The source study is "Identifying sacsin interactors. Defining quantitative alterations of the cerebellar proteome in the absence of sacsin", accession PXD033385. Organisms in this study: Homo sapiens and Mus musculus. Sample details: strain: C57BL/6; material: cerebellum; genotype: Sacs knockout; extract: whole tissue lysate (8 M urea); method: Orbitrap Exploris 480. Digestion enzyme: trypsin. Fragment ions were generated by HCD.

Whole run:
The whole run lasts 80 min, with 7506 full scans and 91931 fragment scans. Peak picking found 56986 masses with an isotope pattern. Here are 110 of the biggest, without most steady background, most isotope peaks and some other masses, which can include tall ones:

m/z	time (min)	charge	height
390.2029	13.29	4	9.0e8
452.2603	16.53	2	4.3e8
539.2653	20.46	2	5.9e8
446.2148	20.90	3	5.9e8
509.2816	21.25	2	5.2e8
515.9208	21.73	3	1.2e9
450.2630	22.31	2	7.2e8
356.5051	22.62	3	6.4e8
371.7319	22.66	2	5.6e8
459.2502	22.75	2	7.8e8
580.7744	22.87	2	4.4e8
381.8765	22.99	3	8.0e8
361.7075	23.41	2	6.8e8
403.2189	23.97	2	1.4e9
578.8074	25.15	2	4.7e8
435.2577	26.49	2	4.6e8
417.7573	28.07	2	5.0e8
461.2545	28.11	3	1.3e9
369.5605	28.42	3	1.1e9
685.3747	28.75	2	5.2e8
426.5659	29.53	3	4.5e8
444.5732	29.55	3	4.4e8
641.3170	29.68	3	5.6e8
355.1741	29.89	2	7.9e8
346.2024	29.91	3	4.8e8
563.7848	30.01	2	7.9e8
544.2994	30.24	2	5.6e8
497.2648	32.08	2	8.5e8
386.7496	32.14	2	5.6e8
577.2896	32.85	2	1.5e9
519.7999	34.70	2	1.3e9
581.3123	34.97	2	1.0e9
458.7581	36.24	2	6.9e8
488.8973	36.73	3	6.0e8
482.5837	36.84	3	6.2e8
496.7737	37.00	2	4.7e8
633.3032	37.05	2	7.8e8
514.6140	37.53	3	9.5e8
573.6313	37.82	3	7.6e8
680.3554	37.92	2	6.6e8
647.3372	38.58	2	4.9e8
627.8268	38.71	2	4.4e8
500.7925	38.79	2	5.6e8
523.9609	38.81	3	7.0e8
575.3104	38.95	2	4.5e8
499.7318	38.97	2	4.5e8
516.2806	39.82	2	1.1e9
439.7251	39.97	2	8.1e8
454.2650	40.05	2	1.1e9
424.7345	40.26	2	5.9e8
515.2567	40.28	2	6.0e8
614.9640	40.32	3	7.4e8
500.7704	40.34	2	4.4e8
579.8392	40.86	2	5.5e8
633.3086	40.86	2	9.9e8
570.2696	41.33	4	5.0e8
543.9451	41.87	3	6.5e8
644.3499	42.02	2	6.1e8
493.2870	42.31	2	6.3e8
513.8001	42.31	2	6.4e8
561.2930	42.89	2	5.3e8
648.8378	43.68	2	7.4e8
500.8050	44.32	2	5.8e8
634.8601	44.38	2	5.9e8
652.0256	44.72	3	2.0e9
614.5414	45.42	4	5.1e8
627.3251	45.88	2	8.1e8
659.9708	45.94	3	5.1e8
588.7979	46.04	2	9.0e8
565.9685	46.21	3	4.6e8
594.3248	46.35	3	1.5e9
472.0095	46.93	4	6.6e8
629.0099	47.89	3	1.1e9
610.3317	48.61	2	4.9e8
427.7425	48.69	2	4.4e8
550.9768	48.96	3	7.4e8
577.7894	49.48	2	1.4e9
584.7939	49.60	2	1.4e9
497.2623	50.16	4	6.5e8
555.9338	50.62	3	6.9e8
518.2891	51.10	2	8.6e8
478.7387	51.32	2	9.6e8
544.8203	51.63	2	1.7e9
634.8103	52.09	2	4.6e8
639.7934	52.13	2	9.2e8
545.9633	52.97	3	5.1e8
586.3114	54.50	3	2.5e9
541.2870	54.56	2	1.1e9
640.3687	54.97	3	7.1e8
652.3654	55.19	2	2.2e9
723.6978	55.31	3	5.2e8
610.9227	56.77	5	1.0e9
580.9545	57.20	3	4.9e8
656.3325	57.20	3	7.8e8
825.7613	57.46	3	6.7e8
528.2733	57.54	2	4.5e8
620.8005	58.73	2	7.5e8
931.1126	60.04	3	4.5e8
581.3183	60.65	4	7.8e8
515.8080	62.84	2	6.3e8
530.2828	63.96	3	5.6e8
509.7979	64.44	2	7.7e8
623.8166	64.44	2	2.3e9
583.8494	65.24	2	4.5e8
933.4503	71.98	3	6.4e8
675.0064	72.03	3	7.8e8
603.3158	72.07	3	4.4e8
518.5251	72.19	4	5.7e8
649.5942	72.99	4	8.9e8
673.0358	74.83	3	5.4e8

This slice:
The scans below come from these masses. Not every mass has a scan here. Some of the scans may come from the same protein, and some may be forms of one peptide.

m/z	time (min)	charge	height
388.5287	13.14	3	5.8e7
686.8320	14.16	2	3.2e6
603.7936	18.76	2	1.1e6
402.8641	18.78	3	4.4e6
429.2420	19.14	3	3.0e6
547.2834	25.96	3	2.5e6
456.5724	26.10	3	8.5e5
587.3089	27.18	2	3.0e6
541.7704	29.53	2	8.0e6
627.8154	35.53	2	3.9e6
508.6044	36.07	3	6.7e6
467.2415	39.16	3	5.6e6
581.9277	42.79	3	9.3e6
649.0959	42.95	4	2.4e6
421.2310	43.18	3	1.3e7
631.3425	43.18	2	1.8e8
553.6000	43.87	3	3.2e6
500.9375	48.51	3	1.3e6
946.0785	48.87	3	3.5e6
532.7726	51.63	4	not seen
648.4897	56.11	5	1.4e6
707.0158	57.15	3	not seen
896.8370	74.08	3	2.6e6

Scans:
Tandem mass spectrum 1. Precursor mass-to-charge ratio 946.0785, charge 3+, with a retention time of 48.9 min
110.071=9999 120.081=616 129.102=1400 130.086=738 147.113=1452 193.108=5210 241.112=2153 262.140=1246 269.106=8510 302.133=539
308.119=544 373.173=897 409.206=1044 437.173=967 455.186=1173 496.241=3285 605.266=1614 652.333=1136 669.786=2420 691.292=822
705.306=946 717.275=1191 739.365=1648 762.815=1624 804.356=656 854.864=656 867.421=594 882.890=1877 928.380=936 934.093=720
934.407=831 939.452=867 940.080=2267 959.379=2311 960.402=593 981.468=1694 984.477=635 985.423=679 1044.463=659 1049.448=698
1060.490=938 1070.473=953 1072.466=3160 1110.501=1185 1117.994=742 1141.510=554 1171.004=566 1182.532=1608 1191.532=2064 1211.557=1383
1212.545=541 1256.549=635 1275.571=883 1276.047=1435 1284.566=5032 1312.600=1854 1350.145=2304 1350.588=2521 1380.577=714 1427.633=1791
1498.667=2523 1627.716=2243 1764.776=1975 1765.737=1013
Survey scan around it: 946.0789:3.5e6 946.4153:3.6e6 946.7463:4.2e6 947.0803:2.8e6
Best hit: HMWFDNQIHEADTTENQSGVSFDK (0.99)
Source protein: Sodium/potassium-transporting ATPase subunit alpha-1 (Atp1a1, Q8VDN2)
Interpreted peaks: 147.11 = y1; 262.14 = y2; 409.21 = y3; 496.24 = y4; 652.33 = y6; 739.37 = y7; 867.42 = y8; 981.47 = y9; 1110.50 = y10; 1211.56 = y11; 1312.60 = y12; 1427.63 = y13; 1498.67 = y14; 1627.72 = y15; 1764.78 = y16; 882.89 = y16^2+; 1060.49 = y19^2+; 1117.99 = y20^2+; 1191.53 = y21^2+; 1284.57 = y22^2+; 269.11 = b2; 455.19 = b3; 717.28 = b5; 959.38 = b7; 1072.47 = b8; 605.27 = b9^2+; 669.79 = b10^2+; 705.31 = b11^2+; 762.82 = b12^2+; 928.38 = b15^2+; 985.42 = b16^2+; 1049.45 = b17^2+; 1171.00 = b20^2+; 129.10 = y1-H2O; 130.09 = y1-NH3; 1182.53 = y21-H2O^2+; 1275.57 = y22-H2O^2+; 1276.05 = y22-NH3^2+; 437.17 = b3-H2O; 854.86 = b14-H2O^2+; 241.11 = a2; 940.08 = prec-H2O^3+; 110.07 = imm H; 120.08 = imm F

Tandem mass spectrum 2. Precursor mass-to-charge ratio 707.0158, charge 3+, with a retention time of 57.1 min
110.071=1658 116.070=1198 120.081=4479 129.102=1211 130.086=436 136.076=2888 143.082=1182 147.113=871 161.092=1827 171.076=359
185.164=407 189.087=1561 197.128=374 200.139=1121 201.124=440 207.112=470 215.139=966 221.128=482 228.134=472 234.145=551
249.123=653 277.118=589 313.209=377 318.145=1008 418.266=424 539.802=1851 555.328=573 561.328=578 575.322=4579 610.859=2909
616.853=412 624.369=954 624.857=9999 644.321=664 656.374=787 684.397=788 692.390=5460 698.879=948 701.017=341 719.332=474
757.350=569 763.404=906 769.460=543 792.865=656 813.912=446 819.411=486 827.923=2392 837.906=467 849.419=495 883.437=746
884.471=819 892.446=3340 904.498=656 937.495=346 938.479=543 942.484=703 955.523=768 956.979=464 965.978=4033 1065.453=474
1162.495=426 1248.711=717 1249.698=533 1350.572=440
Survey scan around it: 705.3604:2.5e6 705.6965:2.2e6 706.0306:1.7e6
Best hit: STFEEEGREVADITHALSK (0.99)
Source protein: Rab3 GTPase-activating protein catalytic subunit (Rab3gap1, Q80UJ7)
Interpreted peaks: 147.11 = y1; 234.15 = y2; 418.27 = y4; 555.33 = y5; 656.37 = y6; 769.46 = y7; 955.52 = y9; 698.88 = y13^2+; 763.40 = y14^2+; 827.92 = y15^2+; 892.45 = y16^2+; 965.98 = y17^2+; 644.32 = y17^3+; 189.09 = b2; 1065.45 = b9; 1350.57 = b12; 129.10 = y1-H2O; 130.09 = y1-NH3; 201.12 = y4-NH3^2+; 819.41 = y15-NH3^2+; 883.44 = y16-H2O^2+; 956.98 = y17-H2O^2+; 171.08 = b2-H2O; 318.15 = b3-H2O; 161.09 = a2; 701.02 = prec-H2O^3+; 197.13 = internal IT-H2O; 215.14 = internal IT; 221.13 = internal TF-CO; 249.12 = internal TF; 277.12 = internal FE; 110.07 = imm H; 120.08 = imm F

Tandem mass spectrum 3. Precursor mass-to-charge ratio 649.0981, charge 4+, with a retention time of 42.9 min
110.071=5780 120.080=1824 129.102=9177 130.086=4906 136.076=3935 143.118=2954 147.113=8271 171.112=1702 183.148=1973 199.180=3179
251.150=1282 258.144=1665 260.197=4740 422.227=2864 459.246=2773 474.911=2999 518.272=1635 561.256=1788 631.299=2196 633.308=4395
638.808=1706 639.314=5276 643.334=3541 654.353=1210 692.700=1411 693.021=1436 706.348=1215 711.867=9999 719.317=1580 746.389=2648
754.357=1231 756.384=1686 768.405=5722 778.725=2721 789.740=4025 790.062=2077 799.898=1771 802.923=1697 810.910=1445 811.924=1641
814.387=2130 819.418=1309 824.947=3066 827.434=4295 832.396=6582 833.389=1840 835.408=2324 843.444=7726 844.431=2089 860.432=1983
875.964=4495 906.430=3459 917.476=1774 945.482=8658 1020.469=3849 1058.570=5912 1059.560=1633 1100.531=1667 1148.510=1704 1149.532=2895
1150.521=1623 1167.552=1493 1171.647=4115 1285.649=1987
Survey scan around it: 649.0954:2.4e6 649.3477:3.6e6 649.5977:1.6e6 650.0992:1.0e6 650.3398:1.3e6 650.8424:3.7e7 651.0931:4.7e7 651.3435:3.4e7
Best hit: ILDRC[Carbamidomethyl]SSILLHGKEQPLDEELK (0.99)
Source protein: Sodium/potassium-transporting ATPase subunit alpha-1 (Atp1a1, Q8VDN2)
Interpreted peaks: 147.11 = y1; 260.20 = y2; 518.27 = y4; 633.31 = y5; 746.39 = y6; 843.44 = y7; 422.23 = y7^2+; 1100.53 = y9; 1285.65 = y11; 643.33 = y11^2+; 711.87 = y12^2+; 474.91 = y12^3+; 768.41 = y13^2+; 824.95 = y14^2+; 789.74 = y20^3+; 827.43 = y21^3+; 832.40 = b7; 945.48 = b8; 1058.57 = b9; 1171.65 = b10; 811.92 = b14^2+; 875.96 = b15^2+; 654.35 = b17^3+; 692.70 = b18^3+; 778.73 = b20^3+; 129.10 = y1-H2O; 130.09 = y1-NH3; 814.39 = b7-H2O; 802.92 = b14-H2O^2+; 199.18 = a2; 251.15 = internal LH; 258.14 = internal KE; 110.07 = imm H

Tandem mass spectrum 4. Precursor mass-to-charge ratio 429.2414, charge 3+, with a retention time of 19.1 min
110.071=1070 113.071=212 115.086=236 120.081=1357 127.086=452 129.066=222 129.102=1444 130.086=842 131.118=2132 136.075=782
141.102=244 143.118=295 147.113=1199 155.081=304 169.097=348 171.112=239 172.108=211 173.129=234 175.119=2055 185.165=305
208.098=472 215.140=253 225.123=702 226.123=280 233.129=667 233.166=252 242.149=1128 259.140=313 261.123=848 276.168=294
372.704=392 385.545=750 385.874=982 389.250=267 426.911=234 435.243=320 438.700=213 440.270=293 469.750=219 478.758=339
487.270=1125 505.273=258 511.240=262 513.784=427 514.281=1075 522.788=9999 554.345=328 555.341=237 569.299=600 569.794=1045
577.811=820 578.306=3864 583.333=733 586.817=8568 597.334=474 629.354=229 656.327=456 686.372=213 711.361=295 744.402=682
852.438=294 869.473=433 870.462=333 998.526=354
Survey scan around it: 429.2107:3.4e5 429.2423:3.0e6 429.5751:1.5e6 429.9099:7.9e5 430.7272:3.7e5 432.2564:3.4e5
Best hit: IQASFRGHITR (0.99)
Source protein: Neuromodulin (Gap43, P06837)
Interpreted peaks: 175.12 = y1; 276.17 = y2; 389.25 = y3; 583.33 = y5; 487.27 = y8^2+; 522.79 = y9^2+; 586.82 = y10^2+; 242.15 = b2; 259.14 = y2-NH3; 869.47 = y7-NH3; 435.24 = y7-NH3^2+; 478.76 = y8-NH3^2+; 513.78 = y9-H2O^2+; 577.81 = y10-H2O^2+; 578.31 = y10-NH3^2+; 225.12 = b2-NH3; 215.14 = internal IT; 110.07 = imm H; 120.08 = imm F

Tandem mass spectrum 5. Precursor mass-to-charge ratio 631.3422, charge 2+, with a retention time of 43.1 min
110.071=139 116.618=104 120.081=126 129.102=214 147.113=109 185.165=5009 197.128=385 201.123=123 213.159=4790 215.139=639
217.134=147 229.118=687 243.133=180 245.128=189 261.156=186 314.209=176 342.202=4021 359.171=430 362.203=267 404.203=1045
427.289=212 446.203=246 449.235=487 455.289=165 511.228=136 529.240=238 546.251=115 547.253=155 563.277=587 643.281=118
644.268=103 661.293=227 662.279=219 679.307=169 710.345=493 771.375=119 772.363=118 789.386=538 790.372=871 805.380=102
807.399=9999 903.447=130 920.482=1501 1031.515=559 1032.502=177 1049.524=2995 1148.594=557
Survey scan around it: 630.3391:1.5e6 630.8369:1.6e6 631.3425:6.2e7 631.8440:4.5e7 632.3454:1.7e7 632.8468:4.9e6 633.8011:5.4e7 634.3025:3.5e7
Best hit: IVEIPFNSTNK (0.99)
Source protein: Sodium/potassium-transporting ATPase subunit alpha-1 (Atp1a1, Q8VDN2)
Interpreted peaks: 147.11 = y1; 261.16 = y2; 362.20 = y3; 449.24 = y4; 563.28 = y5; 710.35 = y6; 807.40 = y7; 404.20 = y7^2+; 920.48 = y8; 1049.52 = y9; 1148.59 = y10; 213.16 = b2; 342.20 = b3; 455.29 = b4; 129.10 = y1-H2O; 546.25 = y5-NH3; 789.39 = y7-H2O; 790.37 = y7-NH3; 903.45 = y8-NH3; 1031.52 = y9-H2O; 1032.50 = y9-NH3; 185.17 = a2; 314.21 = a3; 427.29 = a4; 201.12 = internal VE-CO; 215.14 = internal EI-CO; 217.13 = internal PF-CO; 229.12 = internal VE; 243.13 = internal EI; 245.13 = internal PF; 359.17 = internal PFN; 446.20 = internal PFNS; 547.25 = internal PFNST; 661.29 = internal PFNSTN; 120.08 = imm F

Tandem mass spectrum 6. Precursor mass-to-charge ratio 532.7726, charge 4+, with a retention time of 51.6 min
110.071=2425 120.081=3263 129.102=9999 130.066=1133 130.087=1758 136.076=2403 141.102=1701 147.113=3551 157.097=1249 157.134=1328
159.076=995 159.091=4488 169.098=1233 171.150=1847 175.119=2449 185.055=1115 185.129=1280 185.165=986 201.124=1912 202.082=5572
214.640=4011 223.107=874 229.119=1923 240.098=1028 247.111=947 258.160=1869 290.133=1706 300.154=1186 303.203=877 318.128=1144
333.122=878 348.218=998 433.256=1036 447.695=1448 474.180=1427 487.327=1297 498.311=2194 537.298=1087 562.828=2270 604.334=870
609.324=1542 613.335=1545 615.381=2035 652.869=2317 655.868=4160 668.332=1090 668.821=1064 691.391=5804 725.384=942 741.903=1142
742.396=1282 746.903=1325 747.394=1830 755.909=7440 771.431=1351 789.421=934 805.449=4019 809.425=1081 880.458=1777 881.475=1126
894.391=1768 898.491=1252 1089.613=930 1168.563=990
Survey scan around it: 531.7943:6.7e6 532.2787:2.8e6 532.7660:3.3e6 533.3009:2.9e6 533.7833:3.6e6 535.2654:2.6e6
Best hit: SNMWVEAWETAKPVPARR (0.99)
Source protein: Rab3 GTPase-activating protein catalytic subunit (Rab3gap1, Q80UJ7)
Interpreted peaks: 175.12 = y1; 348.22 = y6^2+; 498.31 = y9^2+; 562.83 = y10^2+; 655.87 = y11^2+; 691.39 = y12^2+; 755.91 = y13^2+; 805.45 = y14^2+; 537.30 = y14^3+; 898.49 = y15^2+; 202.08 = b2; 333.12 = b3; 746.90 = y13-H2O^2+; 747.39 = y13-NH3^2+; 185.06 = b2-NH3; 300.15 = internal VEA; 159.09 = imm W

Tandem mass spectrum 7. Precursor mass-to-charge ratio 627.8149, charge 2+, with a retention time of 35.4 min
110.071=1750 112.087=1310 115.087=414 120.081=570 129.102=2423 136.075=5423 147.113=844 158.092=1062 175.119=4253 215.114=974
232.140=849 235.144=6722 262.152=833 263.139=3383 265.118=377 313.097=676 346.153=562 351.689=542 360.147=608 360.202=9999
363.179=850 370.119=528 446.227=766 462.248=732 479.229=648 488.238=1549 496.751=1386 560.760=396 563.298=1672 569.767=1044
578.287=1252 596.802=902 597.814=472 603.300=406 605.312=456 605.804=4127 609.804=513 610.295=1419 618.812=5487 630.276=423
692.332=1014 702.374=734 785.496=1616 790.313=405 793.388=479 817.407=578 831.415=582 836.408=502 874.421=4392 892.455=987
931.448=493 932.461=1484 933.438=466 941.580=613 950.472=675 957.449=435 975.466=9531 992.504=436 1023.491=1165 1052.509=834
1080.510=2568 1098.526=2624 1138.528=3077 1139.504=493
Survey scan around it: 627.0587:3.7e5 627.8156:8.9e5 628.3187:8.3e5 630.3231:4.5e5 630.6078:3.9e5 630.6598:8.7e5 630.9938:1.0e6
Best hit: VYTGDRTVMGR (0.99)
Source protein: Sodium/potassium-transporting ATPase subunit alpha-1 (Atp1a1, Q8VDN2)
Interpreted peaks: 175.12 = y1; 232.14 = y2; 363.18 = y3; 462.25 = y4; 563.30 = y5; 360.20 = y6^2+; 446.23 = y8^2+; 992.50 = y9; 496.75 = y9^2+; 578.29 = y10^2+; 263.14 = b2; 692.33 = b6; 793.39 = b7; 892.46 = b8; 1023.49 = b9; 1080.51 = b10; 158.09 = y1-NH3; 215.11 = y2-NH3; 346.15 = y3-NH3; 702.37 = y6-NH3; 351.69 = y6-NH3^2+; 817.41 = y7-NH3; 874.42 = y8-NH3; 975.47 = y9-NH3; 488.24 = y9-NH3^2+; 1138.53 = y10-NH3; 569.77 = y10-NH3^2+; 235.14 = a2; 618.81 = prec-H2O^2+; 265.12 = internal YT; 112.09 = imm R-NH3; 136.08 = imm Y

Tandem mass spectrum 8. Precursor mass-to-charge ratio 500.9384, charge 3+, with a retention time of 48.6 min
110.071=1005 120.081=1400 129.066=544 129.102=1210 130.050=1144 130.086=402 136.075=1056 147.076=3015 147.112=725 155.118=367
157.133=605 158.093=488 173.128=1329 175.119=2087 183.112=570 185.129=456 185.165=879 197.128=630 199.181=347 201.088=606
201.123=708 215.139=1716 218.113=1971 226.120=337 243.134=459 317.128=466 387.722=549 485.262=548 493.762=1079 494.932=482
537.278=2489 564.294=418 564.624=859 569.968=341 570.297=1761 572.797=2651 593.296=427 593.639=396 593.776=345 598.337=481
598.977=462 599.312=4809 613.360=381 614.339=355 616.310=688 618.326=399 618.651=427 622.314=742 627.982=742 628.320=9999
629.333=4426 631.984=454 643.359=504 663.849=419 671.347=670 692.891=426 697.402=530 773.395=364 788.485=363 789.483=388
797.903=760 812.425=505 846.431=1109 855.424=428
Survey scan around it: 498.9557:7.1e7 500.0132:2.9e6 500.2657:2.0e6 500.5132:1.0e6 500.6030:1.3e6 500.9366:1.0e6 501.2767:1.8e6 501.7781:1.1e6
Best hit: EILASPDRLWGSR with an M+1 precursor (0.99)
Source protein: 182 kDa tankyrase-1-binding protein (Tnks1bp1, P58871)
Interpreted peaks: 175.12 = y1; 387.72 = y6^2+; 493.76 = y8^2+; 537.28 = y9^2+; 572.80 = y10^2+; 629.33 = y11^2+; 243.13 = b2; 158.09 = y1-NH3; 215.14 = a2; 494.93 = prec-NH3^3+

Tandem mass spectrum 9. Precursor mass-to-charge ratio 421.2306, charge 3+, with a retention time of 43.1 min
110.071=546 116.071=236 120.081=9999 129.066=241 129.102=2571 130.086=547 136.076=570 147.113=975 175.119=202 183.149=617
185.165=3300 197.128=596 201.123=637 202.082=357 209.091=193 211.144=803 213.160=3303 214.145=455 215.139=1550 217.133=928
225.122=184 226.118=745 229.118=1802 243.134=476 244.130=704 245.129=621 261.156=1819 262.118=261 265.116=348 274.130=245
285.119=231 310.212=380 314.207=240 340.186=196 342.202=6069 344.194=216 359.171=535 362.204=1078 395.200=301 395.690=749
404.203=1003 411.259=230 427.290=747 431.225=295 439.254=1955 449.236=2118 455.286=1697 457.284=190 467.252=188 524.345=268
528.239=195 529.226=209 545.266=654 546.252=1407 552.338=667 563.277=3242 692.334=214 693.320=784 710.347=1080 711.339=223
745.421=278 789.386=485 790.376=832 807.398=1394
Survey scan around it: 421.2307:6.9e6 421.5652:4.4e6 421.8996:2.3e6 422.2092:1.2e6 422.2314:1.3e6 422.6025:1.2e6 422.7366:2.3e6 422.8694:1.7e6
Same neutral mass as scan 5, at another charge and at about the same time. Recurring here: that scan's y1, y2, y3, y4, y5, y6, y7 and y7^2+.
Best hit: IVEIPFNSTNK (0.99)
Source protein: Sodium/potassium-transporting ATPase subunit alpha-1 (Atp1a1, Q8VDN2)
Interpreted peaks: 147.11 = y1; 261.16 = y2; 362.20 = y3; 449.24 = y4; 225.12 = y4^2+; 563.28 = y5; 710.35 = y6; 807.40 = y7; 404.20 = y7^2+; 213.16 = b2; 342.20 = b3; 455.29 = b4; 552.34 = b5; 129.10 = y1-H2O; 130.09 = y1-NH3; 244.13 = y2-NH3; 344.19 = y3-H2O; 431.23 = y4-H2O; 545.27 = y5-H2O; 546.25 = y5-NH3; 692.33 = y6-H2O; 693.32 = y6-NH3; 789.39 = y7-H2O; 790.38 = y7-NH3; 395.20 = y7-H2O^2+; 395.69 = y7-NH3^2+; 185.17 = a2; 314.21 = a3; 427.29 = a4; 524.35 = a5; 183.15 = internal IP-CO; 201.12 = internal VE-CO; 202.08 = internal NS; 211.14 = internal IP; 215.14 = internal EI-CO; 217.13 = internal PF-CO; 229.12 = internal VE; 243.13 = internal EI; 245.13 = internal PF; 262.12 = internal FN; 340.19 = internal EIP; 359.17 = internal PFN; 439.25 = internal VEIP; 120.08 = imm F

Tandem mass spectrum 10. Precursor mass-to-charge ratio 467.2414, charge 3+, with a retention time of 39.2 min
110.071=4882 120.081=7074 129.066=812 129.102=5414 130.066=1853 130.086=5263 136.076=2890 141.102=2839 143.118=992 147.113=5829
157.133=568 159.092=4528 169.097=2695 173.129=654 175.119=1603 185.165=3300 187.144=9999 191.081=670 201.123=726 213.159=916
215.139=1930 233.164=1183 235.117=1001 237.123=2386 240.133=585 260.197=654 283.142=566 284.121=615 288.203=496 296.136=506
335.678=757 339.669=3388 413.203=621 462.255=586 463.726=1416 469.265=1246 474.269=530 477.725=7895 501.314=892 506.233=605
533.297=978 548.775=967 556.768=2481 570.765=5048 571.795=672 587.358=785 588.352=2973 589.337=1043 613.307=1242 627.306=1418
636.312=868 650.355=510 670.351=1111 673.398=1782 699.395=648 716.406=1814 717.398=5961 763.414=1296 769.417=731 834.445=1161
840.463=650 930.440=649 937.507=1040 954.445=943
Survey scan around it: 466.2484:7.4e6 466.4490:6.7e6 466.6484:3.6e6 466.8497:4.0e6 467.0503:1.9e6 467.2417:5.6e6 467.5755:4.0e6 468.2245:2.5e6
Best hit: RRYSDFEWLK (0.99)
Source protein: Sorting nexin-12 (Snx12, O70493)
Interpreted peaks: 147.11 = y1; 260.20 = y2; 339.67 = b5^2+; 413.20 = b6^2+; 954.45 = b7; 477.73 = b7^2+; 570.77 = b8^2+; 627.31 = b9^2+; 129.10 = y1-H2O; 130.09 = y1-NH3; 613.31 = y9-H2O^2+; 120.08 = imm F; 136.08 = imm Y; 159.09 = imm W

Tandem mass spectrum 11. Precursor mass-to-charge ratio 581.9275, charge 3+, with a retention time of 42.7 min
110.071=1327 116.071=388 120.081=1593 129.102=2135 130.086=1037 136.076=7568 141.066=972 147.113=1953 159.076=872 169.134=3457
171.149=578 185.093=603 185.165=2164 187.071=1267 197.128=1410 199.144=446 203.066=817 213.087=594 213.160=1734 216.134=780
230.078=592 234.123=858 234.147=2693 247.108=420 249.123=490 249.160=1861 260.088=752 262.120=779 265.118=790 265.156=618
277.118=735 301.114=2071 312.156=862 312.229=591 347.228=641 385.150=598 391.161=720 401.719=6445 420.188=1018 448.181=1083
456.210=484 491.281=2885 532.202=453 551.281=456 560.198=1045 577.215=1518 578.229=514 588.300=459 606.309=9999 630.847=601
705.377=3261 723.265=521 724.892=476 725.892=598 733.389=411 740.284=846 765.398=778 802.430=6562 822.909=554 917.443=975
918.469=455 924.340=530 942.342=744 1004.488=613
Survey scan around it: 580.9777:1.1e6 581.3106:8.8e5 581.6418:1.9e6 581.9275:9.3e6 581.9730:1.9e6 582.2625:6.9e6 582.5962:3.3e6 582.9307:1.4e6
Best hit: ADNFEYSDPVDGSISK (0.99)
Source protein: Phosphoglucomutase-1 (Pgm1, Q9D0F9)
Interpreted peaks: 147.11 = y1; 234.15 = y2; 347.23 = y3; 491.28 = y5; 606.31 = y6; 705.38 = y7; 802.43 = y8; 401.72 = y8^2+; 1004.49 = y10; 187.07 = b2; 301.11 = b3; 448.18 = b4; 740.28 = b6; 942.34 = b8; 129.10 = y1-H2O; 130.09 = y1-NH3; 216.13 = y2-H2O; 588.30 = y6-H2O; 560.20 = b5-NH3; 723.27 = b6-NH3; 924.34 = b8-H2O; 159.08 = a2; 420.19 = a4; 169.13 = internal PV-CO; 185.09 = internal DP-CO; 197.13 = internal PV; 203.07 = internal SD; 213.09 = internal DP; 230.08 = internal DN; 234.12 = internal NF-CO; 249.12 = internal FE-CO; 260.09 = internal DGS; 262.12 = internal NF; 277.12 = internal FE; 312.16 = internal DPV; 391.16 = internal NFE; 456.21 = internal PVDGS; 120.08 = imm F; 136.08 = imm Y

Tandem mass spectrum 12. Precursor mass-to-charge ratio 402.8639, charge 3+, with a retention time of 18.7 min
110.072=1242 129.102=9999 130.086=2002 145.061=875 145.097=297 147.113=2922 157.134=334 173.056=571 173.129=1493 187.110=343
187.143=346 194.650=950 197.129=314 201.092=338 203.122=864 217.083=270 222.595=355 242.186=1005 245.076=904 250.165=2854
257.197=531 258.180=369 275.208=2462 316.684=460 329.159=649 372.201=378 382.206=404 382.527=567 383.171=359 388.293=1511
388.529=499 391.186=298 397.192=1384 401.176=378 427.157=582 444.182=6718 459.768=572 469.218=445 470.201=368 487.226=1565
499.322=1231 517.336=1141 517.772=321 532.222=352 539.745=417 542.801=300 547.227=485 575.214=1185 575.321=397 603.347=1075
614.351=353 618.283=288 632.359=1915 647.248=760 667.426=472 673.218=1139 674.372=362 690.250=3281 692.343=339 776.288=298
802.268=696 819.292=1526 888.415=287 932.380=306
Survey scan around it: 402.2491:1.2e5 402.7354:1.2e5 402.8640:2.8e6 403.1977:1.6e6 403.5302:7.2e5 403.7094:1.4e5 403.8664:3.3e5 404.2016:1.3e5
Best hit: [Carbamyl]-ERDMDELKK (0.90)
Source protein: Sodium/potassium-transporting ATPase subunit alpha-1 (Atp1a1, Q8VDN2)
Interpreted peaks: 147.11 = y1; 275.21 = y2; 388.29 = y3; 194.65 = y3^2+; 517.34 = y4; 632.36 = y5; 316.68 = y5^2+; 382.21 = y6^2+; 517.77 = y8^2+; 173.06 = b1; 329.16 = b2; 444.18 = b3; 222.60 = b3^2+; 690.25 = b5; 819.29 = b6; 932.38 = b7; 129.10 = y1-H2O; 130.09 = y1-NH3; 257.20 = y2-H2O; 258.18 = y2-NH3; 499.32 = y4-H2O; 250.17 = y4-H2O^2+; 614.35 = y5-H2O; 427.16 = b3-NH3; 673.22 = b5-NH3; 802.27 = b6-NH3; 145.06 = a1; 397.19 = prec-NH3^3+; 217.08 = internal DE-CO; 242.19 = internal LK; 245.08 = internal DE

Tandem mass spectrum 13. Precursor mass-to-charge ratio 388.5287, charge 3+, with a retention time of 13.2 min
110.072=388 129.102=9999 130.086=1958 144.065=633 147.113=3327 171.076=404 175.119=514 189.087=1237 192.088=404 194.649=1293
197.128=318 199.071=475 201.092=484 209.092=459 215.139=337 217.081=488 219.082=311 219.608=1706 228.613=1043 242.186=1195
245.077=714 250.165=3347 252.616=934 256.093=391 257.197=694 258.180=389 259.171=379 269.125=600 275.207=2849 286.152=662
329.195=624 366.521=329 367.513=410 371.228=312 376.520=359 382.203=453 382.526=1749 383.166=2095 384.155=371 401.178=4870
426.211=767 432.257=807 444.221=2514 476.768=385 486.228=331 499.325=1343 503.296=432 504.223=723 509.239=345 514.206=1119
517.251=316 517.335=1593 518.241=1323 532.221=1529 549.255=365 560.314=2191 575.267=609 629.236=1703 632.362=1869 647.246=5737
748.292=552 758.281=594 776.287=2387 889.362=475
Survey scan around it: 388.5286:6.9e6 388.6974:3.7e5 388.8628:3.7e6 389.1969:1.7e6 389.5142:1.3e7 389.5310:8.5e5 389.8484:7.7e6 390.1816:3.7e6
Compared with scan 12, the neutral mass is about 43.01 Da lighter. The peaks in common include scan 12's y1, y2, y3^2+, y4, y5 and y6^2+. Shifted by that mass, divided by the ion's charge: that scan's b2 to 286.15, b3 to 401.18, b3^2+ to 201.09, b5 to 647.25, b6 to 776.29.
Best hit: ERDMDELKK (0.99)
Source protein: Sodium/potassium-transporting ATPase subunit alpha-1 (Atp1a1, Q8VDN2)
Interpreted peaks: 147.11 = y1; 275.21 = y2; 194.65 = y3^2+; 517.34 = y4; 259.17 = y4^2+; 632.36 = y5; 382.20 = y6^2+; 286.15 = b2; 401.18 = b3; 201.09 = b3^2+; 532.22 = b4; 647.25 = b5; 776.29 = b6; 889.36 = b7; 509.24 = b8^2+; 129.10 = y1-H2O; 130.09 = y1-NH3; 257.20 = y2-H2O; 258.18 = y2-NH3; 499.33 = y4-H2O; 250.17 = y4-H2O^2+; 269.13 = b2-NH3; 383.17 = b3-H2O; 384.16 = b3-NH3; 192.09 = b3-H2O^2+; 514.21 = b4-H2O; 629.24 = b5-H2O; 758.28 = b6-H2O; 504.22 = a4; 748.29 = a6; 382.53 = prec-H2O^3+; 217.08 = internal DE-CO; 242.19 = internal LK; 245.08 = internal DE; 371.23 = internal ELK

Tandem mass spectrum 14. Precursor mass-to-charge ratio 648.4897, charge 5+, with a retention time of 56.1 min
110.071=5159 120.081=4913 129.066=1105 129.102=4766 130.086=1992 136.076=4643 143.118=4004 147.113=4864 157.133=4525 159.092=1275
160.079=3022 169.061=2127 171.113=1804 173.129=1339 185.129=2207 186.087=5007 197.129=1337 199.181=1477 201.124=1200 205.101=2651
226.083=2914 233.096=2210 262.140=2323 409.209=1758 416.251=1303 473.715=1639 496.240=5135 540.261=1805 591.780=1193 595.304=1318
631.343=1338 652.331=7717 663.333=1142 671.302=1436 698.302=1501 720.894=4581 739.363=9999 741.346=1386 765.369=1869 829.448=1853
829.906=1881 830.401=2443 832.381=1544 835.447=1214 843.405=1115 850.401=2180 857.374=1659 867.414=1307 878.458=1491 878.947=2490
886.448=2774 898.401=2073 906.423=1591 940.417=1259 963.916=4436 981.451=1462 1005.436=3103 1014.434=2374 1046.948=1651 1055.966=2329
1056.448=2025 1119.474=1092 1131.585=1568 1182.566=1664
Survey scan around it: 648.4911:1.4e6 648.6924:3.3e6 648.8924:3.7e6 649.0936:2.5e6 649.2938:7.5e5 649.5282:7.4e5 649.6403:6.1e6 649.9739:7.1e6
Relative to scan 1, this peptide measures about 402.20 Da heavier. The peaks in common include that scan's y1, y2, y3, y4, y6, y7, y8 and y9. Moved by the same mass, divided by the ion's charge: that scan's b2 to 671.30 (b6 here), b3 to 857.37 (b7 here), b5 to 1119.47 (b9 here), b12^2+ to 963.92 (b16^2+ here).
Best hit: MTVAHMWFDNQIHEADTTENQSGVSFDK (0.99)
Source protein: Sodium/potassium-transporting ATPase subunit alpha-1 (Atp1a1, Q8VDN2)
Interpreted peaks: 147.11 = y1; 262.14 = y2; 409.21 = y3; 496.24 = y4; 595.30 = y5; 652.33 = y6; 739.36 = y7; 867.41 = y8; 981.45 = y9; 233.10 = b2; 540.26 = b5; 671.30 = b6; 857.37 = b7; 1119.47 = b9; 963.92 = b16^2+; 1014.43 = b17^2+; 129.10 = y1-H2O; 130.09 = y1-NH3; 850.40 = y8-NH3; 1005.44 = b17-H2O^2+; 1055.97 = b18-H2O^2+; 1056.45 = b18-NH3^2+; 205.10 = a2; 143.12 = internal VA-CO; 171.11 = internal VA; 173.13 = internal TV-CO; 201.12 = internal TV; 110.07 = imm H; 120.08 = imm F; 159.09 = imm W

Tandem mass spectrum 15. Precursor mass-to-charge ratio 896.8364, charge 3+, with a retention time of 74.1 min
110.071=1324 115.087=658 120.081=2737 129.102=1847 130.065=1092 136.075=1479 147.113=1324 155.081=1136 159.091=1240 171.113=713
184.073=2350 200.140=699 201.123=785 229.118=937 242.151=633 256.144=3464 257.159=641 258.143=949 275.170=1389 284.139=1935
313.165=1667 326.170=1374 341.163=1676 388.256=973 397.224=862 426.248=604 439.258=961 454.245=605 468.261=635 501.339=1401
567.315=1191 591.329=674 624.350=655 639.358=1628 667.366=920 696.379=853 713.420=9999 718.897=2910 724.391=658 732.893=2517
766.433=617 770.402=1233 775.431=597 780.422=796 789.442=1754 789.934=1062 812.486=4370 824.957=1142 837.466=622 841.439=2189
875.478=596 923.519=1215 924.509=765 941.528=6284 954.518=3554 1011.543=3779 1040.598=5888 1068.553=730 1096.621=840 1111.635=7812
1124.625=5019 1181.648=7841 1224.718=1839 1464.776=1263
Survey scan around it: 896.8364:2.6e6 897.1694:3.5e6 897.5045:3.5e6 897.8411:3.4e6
Best hit: FGLAHLMALGLGPWLAVEVPDLIQK (0.99)
Source protein: Ubiquitin-fold modifier-conjugating enzyme 1 (Ufc1, Q9CR09)
Interpreted peaks: 147.11 = y1; 275.17 = y2; 388.26 = y3; 501.34 = y4; 713.42 = y6; 812.49 = y7; 941.53 = y8; 1040.60 = y9; 1111.64 = y10; 1224.72 = y11; 639.36 = b6; 770.40 = b7; 841.44 = b8; 954.52 = b9; 1011.54 = b10; 1124.63 = b11; 1181.65 = b12; 591.33 = b12^2+; 1464.78 = b14; 732.89 = b14^2+; 789.44 = b15^2+; 824.96 = b16^2+; 129.10 = y1-H2O; 257.16 = y2-H2O; 258.14 = y2-NH3; 923.52 = y8-H2O; 924.51 = y8-NH3; 155.08 = internal GP; 171.11 = internal GL; 201.12 = internal VE-CO; 229.12 = internal VE; 242.15 = internal IQ; 256.14 = internal PW-CO; 284.14 = internal PW; 326.17 = internal EVP; 341.16 = internal GPW; 397.22 = internal PWL; 439.26 = internal PDLI; 454.25 = internal LGPW; 468.26 = internal PWLA; 567.32 = internal PDLIQ; 110.07 = imm H; 120.08 = imm F; 159.09 = imm W

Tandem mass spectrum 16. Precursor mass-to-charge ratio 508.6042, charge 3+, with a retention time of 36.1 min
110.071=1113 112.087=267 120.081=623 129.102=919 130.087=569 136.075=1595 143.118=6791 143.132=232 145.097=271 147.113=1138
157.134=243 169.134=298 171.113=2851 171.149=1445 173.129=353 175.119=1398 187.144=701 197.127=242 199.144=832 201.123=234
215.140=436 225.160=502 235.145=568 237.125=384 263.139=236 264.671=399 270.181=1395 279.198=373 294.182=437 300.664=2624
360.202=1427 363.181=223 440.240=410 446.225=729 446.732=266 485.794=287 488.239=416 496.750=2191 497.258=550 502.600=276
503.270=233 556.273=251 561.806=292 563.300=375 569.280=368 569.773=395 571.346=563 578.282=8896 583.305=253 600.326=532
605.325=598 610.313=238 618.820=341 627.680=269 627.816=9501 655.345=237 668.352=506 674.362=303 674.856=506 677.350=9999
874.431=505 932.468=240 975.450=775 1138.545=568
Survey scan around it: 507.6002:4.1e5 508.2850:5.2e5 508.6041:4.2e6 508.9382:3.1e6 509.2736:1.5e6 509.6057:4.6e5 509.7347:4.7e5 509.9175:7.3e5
Against scan 7, the neutral mass is about 269.18 Da heavier. Recurring here: that scan's y1, y3, y5, y6^2+, y8^2+, y9^2+ and y10^2+.
Best hit: GIVVYTGDRTVMGR (0.99)
Source protein: Sodium/potassium-transporting ATPase subunit alpha-1 (Atp1a1, Q8VDN2)
Interpreted peaks: 175.12 = y1; 363.18 = y3; 563.30 = y5; 360.20 = y6^2+; 446.23 = y8^2+; 496.75 = y9^2+; 578.28 = y10^2+; 627.82 = y11^2+; 677.35 = y12^2+; 171.11 = b2; 270.18 = b3; 488.24 = y9-NH3^2+; 569.28 = y10-H2O^2+; 569.77 = y10-NH3^2+; 143.12 = a2; 502.60 = prec-H2O^3+; 171.15 = internal VV-CO; 173.13 = internal TV-CO; 199.14 = internal VV; 201.12 = internal TV; 235.15 = internal VY-CO; 263.14 = internal VY; 112.09 = imm R-NH3; 136.08 = imm Y

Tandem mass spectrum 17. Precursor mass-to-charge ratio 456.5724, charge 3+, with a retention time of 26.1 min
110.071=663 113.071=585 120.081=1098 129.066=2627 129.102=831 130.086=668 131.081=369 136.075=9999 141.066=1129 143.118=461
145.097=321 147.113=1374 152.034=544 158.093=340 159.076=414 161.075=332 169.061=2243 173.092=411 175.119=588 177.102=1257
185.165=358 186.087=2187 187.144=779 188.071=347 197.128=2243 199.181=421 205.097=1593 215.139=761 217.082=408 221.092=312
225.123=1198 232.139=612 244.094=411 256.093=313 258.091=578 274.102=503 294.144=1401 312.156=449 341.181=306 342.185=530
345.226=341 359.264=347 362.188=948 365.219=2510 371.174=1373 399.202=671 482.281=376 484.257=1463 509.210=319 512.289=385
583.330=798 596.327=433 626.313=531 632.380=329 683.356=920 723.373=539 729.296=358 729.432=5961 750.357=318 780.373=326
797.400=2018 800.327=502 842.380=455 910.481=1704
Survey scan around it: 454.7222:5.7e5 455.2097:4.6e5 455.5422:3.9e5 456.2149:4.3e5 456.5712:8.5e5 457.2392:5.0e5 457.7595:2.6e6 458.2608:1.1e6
Best hit: AGDTILNSNHIGR (0.99)
Source protein: Large ribosomal subunit protein uL2m (Mrpl2, Q9D773)
Interpreted peaks: 175.12 = y1; 232.14 = y2; 345.23 = y3; 482.28 = y4; 596.33 = y5; 683.36 = y6; 342.19 = y6^2+; 797.40 = y7; 399.20 = y7^2+; 910.48 = y8; 512.29 = y9^2+; 129.07 = b2; 244.09 = b3; 158.09 = y1-NH3; 780.37 = y7-NH3; 110.07 = imm H

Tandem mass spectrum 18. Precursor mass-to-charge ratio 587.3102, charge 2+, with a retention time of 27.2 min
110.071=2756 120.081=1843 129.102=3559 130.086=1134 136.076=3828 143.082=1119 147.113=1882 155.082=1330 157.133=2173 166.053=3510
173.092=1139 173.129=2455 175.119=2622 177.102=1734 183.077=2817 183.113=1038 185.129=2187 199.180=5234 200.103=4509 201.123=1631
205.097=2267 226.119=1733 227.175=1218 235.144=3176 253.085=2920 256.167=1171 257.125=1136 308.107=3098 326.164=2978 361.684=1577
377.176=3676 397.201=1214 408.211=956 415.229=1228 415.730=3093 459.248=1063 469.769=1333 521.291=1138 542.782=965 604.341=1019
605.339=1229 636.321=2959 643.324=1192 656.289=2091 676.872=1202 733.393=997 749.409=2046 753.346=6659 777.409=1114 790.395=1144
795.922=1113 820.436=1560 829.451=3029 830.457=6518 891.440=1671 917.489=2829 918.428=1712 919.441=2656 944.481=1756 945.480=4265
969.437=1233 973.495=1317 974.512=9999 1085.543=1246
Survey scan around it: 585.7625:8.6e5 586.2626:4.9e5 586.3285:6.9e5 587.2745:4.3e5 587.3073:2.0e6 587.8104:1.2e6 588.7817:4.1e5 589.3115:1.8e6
Best hit: AQGPAIDLSSSK (0.99)
Source protein: Formin-like protein 2 (Fmnl2, A2APV2)
Interpreted peaks: 147.11 = y1; 408.21 = y4; 521.29 = y5; 636.32 = y6; 749.41 = y7; 820.44 = y8; 917.49 = y9; 459.25 = y9^2+; 974.51 = y10; 200.10 = b2; 257.13 = b3; 129.10 = y1-H2O; 130.09 = y1-NH3; 1085.54 = y11-NH3; 542.78 = y11-H2O^2+; 183.08 = b2-NH3; 226.12 = internal GPA

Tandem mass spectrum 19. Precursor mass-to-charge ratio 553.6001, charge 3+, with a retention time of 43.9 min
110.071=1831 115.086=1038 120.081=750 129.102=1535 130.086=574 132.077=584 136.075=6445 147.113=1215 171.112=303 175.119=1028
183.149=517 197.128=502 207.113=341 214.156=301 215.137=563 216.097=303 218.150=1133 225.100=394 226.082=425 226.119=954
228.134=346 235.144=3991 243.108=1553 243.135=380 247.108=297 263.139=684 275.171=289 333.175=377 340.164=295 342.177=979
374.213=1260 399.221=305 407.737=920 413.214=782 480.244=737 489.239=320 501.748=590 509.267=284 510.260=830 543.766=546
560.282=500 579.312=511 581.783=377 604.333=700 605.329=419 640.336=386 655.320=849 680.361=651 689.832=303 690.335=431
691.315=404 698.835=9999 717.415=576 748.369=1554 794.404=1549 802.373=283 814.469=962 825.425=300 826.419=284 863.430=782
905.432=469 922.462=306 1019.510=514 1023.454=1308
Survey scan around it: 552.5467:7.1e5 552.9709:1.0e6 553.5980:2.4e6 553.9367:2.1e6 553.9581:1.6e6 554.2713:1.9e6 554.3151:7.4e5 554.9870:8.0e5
Best hit: YVSFSRDLMADAQR (0.99)
Source protein: Arylsulfatase A (Arsa, P50428)
Interpreted peaks: 175.12 = y1; 374.21 = y3; 489.24 = y4; 560.28 = y5; 691.32 = y6; 581.78 = y10^2+; 655.32 = y11^2+; 698.84 = y12^2+; 748.37 = y13^2+; 263.14 = b2; 689.83 = y12-H2O^2+; 235.14 = a2; 120.08 = imm F; 136.08 = imm Y; 690.34 = y12-H2O^2+ isotope

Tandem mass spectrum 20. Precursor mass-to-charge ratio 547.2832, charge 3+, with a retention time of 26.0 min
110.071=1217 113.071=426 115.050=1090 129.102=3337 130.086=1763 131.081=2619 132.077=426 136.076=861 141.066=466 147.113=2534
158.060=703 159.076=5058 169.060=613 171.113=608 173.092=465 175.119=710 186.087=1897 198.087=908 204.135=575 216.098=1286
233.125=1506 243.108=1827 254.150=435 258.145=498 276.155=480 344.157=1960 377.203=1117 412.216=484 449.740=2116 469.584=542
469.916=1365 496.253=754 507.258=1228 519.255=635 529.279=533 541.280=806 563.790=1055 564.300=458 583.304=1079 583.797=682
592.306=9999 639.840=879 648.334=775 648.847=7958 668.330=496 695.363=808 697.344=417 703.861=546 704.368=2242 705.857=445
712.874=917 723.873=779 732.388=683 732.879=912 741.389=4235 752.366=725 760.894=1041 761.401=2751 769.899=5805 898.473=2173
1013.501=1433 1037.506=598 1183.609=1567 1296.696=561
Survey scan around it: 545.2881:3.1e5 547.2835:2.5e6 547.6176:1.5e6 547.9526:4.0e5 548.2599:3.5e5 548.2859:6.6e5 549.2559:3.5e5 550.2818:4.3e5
Best hit: TGGQLGLDHLRDTEK (0.99)
Source protein: Rab3 GTPase-activating protein catalytic subunit (Rab3gap1, Q80UJ7)
Interpreted peaks: 147.11 = y1; 276.16 = y2; 377.20 = y3; 648.33 = y5; 898.47 = y7; 449.74 = y7^2+; 1013.50 = y8; 507.26 = y8^2+; 563.79 = y9^2+; 1183.61 = y10; 592.31 = y10^2+; 1296.70 = y11; 648.85 = y11^2+; 712.87 = y12^2+; 741.39 = y13^2+; 769.90 = y14^2+; 159.08 = b2; 216.10 = b3; 344.16 = b4; 129.10 = y1-H2O; 130.09 = y1-NH3; 258.15 = y2-H2O; 583.30 = y10-H2O^2+; 583.80 = y10-NH3^2+; 639.84 = y11-H2O^2+; 704.37 = y12-NH3^2+; 732.39 = y13-H2O^2+; 732.88 = y13-NH3^2+; 760.89 = y14-H2O^2+; 141.07 = b2-H2O; 198.09 = b3-H2O; 496.25 = b6-H2O; 131.08 = a2; 541.28 = prec-H2O^3+; 115.05 = internal GG; 171.11 = internal LG; 186.09 = internal GQ; 243.11 = internal GGQ; 110.07 = imm H

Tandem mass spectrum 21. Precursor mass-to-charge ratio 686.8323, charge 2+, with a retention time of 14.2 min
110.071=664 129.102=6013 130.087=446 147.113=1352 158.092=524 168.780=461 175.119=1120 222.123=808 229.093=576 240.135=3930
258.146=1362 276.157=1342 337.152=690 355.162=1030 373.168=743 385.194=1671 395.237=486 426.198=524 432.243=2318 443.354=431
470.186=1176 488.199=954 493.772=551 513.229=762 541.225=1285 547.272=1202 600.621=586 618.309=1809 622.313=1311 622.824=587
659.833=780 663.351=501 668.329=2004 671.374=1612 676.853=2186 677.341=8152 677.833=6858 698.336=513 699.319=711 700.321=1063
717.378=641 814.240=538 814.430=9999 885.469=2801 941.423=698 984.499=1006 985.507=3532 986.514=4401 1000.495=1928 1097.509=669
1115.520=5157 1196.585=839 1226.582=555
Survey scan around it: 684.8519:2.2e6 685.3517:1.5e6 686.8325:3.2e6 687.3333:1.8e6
Best hit: EKDDAPVADGVEK (0.99)
Source protein: Neuromodulin (Gap43, P06837)
Interpreted peaks: 147.11 = y1; 276.16 = y2; 432.24 = y4; 547.27 = y5; 618.31 = y6; 717.38 = y7; 814.43 = y8; 885.47 = y9; 1000.50 = y10; 1115.52 = y11; 622.31 = y12^2+; 258.15 = b2; 373.17 = b3; 488.20 = b4; 941.42 = b9; 1097.51 = b11; 129.10 = y1-H2O; 130.09 = y1-NH3; 1226.58 = y12-NH3; 240.14 = b2-H2O; 355.16 = b3-H2O; 470.19 = b4-H2O; 541.23 = b5-H2O; 677.83 = prec-H2O^2+

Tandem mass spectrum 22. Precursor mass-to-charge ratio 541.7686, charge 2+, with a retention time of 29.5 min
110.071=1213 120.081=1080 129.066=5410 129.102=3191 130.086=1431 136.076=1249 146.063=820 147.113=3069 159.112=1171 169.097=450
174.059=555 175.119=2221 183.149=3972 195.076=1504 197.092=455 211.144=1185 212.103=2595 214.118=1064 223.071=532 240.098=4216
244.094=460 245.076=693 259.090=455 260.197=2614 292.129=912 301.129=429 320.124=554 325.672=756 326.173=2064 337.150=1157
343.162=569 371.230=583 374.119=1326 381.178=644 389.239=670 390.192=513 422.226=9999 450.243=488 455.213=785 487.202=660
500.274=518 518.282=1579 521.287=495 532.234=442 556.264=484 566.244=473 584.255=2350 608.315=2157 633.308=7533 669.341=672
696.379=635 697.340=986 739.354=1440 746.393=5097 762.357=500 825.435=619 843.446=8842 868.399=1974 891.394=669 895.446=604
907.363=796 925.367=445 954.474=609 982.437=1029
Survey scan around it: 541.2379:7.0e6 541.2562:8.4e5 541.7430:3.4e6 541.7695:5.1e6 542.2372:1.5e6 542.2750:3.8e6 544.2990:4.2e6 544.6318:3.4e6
Compared with scan 3, this peptide measures about 1510.84 Da lighter. Shared peaks include that scan's y1, y2, y4, y5, y6, y7 and y7^2+.
Best hit: [Glu->pyro-Glu]-EQPLDEELK (0.75); other (0.25)
Source protein: Sodium/potassium-transporting ATPase subunit alpha-1 (Atp1a1, Q8VDN2), if the peptide is right
Interpreted peaks: 147.11 = y1; 260.20 = y2; 389.24 = y3; 518.28 = y4; 633.31 = y5; 746.39 = y6; 843.45 = y7; 422.23 = y7^2+; 240.10 = b2; 337.15 = b3; 129.10 = y1-H2O; 130.09 = y1-NH3; 371.23 = y3-H2O; 500.27 = y4-H2O; 825.44 = y7-H2O; 954.47 = y8-NH3; 223.07 = b2-NH3; 320.12 = b3-NH3; 212.10 = a2; 183.15 = internal PL-CO; 211.14 = internal PL; 245.08 = internal DE; 259.09 = internal EE; 326.17 = internal PLD; 374.12 = internal DEE; 455.21 = internal PLDE; 487.20 = internal LDEE; 584.26 = internal PLDEE; 697.34 = internal PLDEEL

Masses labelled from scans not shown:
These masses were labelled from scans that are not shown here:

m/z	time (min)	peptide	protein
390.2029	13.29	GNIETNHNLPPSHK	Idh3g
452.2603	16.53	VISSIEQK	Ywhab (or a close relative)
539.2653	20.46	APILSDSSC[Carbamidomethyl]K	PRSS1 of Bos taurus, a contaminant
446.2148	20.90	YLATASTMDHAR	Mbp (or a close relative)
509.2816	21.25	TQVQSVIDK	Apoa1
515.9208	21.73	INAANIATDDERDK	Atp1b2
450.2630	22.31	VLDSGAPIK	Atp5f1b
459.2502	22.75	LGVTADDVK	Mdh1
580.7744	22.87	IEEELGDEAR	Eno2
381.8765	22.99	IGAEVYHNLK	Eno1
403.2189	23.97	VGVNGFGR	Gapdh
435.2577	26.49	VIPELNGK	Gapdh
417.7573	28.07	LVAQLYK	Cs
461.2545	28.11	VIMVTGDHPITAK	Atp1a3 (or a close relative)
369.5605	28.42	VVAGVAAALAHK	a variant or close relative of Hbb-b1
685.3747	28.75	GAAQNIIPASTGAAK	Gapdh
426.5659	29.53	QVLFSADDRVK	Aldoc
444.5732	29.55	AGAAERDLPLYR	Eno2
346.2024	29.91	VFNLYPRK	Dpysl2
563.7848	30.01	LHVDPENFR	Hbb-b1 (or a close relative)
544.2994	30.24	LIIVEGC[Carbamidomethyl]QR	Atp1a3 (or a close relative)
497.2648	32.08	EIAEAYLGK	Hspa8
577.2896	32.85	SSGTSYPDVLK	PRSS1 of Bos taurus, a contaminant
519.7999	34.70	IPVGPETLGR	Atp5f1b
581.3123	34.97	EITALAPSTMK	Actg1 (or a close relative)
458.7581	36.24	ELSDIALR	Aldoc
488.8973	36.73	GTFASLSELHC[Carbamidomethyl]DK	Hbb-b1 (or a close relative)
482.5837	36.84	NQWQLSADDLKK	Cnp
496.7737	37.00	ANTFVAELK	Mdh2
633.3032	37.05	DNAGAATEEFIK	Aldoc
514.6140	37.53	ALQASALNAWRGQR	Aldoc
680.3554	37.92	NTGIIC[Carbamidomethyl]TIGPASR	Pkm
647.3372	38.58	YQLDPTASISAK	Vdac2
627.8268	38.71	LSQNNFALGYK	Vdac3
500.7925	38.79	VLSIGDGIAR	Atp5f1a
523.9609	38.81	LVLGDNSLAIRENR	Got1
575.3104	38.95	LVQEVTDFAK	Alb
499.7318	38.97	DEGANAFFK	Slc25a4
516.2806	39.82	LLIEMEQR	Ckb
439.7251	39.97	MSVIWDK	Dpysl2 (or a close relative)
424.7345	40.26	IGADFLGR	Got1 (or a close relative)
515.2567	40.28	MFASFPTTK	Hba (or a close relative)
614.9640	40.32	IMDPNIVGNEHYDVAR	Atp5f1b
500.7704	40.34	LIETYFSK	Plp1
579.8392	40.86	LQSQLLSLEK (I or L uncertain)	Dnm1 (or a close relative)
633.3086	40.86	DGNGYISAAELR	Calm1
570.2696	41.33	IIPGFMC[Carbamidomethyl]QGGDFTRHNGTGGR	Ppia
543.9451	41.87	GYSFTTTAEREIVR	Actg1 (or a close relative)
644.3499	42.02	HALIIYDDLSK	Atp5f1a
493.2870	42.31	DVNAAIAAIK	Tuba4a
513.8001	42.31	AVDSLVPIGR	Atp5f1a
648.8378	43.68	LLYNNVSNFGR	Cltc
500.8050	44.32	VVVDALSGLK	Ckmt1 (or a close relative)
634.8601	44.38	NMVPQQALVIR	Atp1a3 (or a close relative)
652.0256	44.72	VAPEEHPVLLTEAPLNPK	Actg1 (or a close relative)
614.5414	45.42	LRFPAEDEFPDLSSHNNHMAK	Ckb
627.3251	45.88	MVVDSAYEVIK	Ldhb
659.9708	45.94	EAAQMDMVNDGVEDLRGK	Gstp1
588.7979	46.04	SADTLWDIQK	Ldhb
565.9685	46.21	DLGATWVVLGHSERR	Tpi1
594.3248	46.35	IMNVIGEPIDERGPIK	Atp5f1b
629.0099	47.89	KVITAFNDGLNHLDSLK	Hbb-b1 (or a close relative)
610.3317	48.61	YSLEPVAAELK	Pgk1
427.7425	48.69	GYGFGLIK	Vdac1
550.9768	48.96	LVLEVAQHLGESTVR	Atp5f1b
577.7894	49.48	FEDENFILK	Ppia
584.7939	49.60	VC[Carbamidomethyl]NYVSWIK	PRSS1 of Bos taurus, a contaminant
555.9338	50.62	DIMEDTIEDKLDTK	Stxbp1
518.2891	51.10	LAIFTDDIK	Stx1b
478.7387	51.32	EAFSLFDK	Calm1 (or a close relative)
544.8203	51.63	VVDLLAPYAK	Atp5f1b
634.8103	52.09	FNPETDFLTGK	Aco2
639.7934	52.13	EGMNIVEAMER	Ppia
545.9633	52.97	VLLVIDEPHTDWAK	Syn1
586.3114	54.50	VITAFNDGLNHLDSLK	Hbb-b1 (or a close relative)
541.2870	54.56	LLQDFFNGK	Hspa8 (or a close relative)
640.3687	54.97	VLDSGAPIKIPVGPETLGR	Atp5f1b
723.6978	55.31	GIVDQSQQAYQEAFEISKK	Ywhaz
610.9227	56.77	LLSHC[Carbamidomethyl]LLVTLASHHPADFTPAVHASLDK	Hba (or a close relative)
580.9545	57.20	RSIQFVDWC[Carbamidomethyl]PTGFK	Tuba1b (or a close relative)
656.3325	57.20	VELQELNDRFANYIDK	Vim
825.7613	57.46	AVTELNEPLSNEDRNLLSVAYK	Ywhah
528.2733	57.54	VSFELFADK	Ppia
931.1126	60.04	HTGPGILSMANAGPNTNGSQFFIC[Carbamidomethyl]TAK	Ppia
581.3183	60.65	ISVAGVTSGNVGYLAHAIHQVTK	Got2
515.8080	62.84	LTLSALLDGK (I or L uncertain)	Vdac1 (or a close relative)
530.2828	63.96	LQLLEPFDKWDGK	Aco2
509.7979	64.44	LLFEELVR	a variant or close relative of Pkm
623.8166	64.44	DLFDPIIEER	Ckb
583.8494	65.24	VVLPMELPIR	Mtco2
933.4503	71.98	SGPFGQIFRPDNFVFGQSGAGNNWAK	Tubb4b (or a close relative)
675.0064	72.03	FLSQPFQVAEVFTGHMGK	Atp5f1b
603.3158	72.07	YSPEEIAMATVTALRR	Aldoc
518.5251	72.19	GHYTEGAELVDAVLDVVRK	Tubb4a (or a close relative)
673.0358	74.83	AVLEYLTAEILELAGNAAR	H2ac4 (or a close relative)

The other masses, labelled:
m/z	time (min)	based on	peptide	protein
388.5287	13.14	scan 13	ERDMDELKK	Atp1a1
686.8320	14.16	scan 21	EKDDAPVADGVEK	Gap43
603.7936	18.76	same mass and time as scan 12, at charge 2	[Carbamyl]-ERDMDELKK	Atp1a1
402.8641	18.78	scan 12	[Carbamyl]-ERDMDELKK	Atp1a1
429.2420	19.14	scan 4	IQASFRGHITR	Gap43
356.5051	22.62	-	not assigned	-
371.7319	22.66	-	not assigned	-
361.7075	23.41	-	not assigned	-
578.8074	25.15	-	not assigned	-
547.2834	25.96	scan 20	TGGQLGLDHLRDTEK	Rab3gap1
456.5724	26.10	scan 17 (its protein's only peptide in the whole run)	AGDTILNSNHIGR	Mrpl2 (rests on one peptide)
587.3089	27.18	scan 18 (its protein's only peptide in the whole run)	AQGPAIDLSSSK	Fmnl2 (rests on one peptide)
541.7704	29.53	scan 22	[Glu->pyro-Glu]-EQPLDEELK (uncertain)	Atp1a1, if the peptide is right
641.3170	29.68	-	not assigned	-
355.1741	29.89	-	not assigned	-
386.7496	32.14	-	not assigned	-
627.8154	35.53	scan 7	VYTGDRTVMGR	Atp1a1
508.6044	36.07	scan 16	GIVVYTGDRTVMGR	Atp1a1
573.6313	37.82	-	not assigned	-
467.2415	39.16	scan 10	RRYSDFEWLK	Snx12
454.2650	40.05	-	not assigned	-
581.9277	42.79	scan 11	ADNFEYSDPVDGSISK	Pgm1
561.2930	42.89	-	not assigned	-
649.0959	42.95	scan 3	ILDRC[Carbamidomethyl]SSILLHGKEQPLDEELK	Atp1a1
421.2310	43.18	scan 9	IVEIPFNSTNK	Atp1a1
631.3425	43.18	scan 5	IVEIPFNSTNK	Atp1a1
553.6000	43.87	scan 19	YVSFSRDLMADAQR	Arsa
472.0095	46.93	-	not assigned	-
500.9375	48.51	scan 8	EILASPDRLWGSR with an M+1 precursor	Tnks1bp1
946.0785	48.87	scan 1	HMWFDNQIHEADTTENQSGVSFDK	Atp1a1
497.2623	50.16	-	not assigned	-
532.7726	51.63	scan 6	SNMWVEAWETAKPVPARR	Rab3gap1
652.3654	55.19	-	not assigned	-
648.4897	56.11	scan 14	MTVAHMWFDNQIHEADTTENQSGVSFDK	Atp1a1
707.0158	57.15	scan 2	STFEEEGREVADITHALSK	Rab3gap1
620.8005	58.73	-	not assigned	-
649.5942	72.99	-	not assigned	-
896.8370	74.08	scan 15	FGLAHLMALGLGPWLAVEVPDLIQK	Ufc1

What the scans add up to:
- Scans 1, 3, 5, 7, 9, 12, 13, 14 and 16: 7 peptides of Sodium/potassium-transporting ATPase subunit alpha-1 (Atp1a1, Q8VDN2). These scans cover residues 29-37, 256-269, 386-413, 477-487 and 514-535 of its 1023 residues. Scan 22 may belong here too.
- Scans 2, 6 and 20: 3 peptides of Rab3 GTPase-activating protein catalytic subunit (Rab3gap1, Q80UJ7). These scans cover residues 348-366, 552-566 and 733-750 of its 981 residues.
- Scans 4 and 21: 2 peptides of Neuromodulin (Gap43, P06837). These scans cover residues 38-48 and 68-80 of its 227 residues.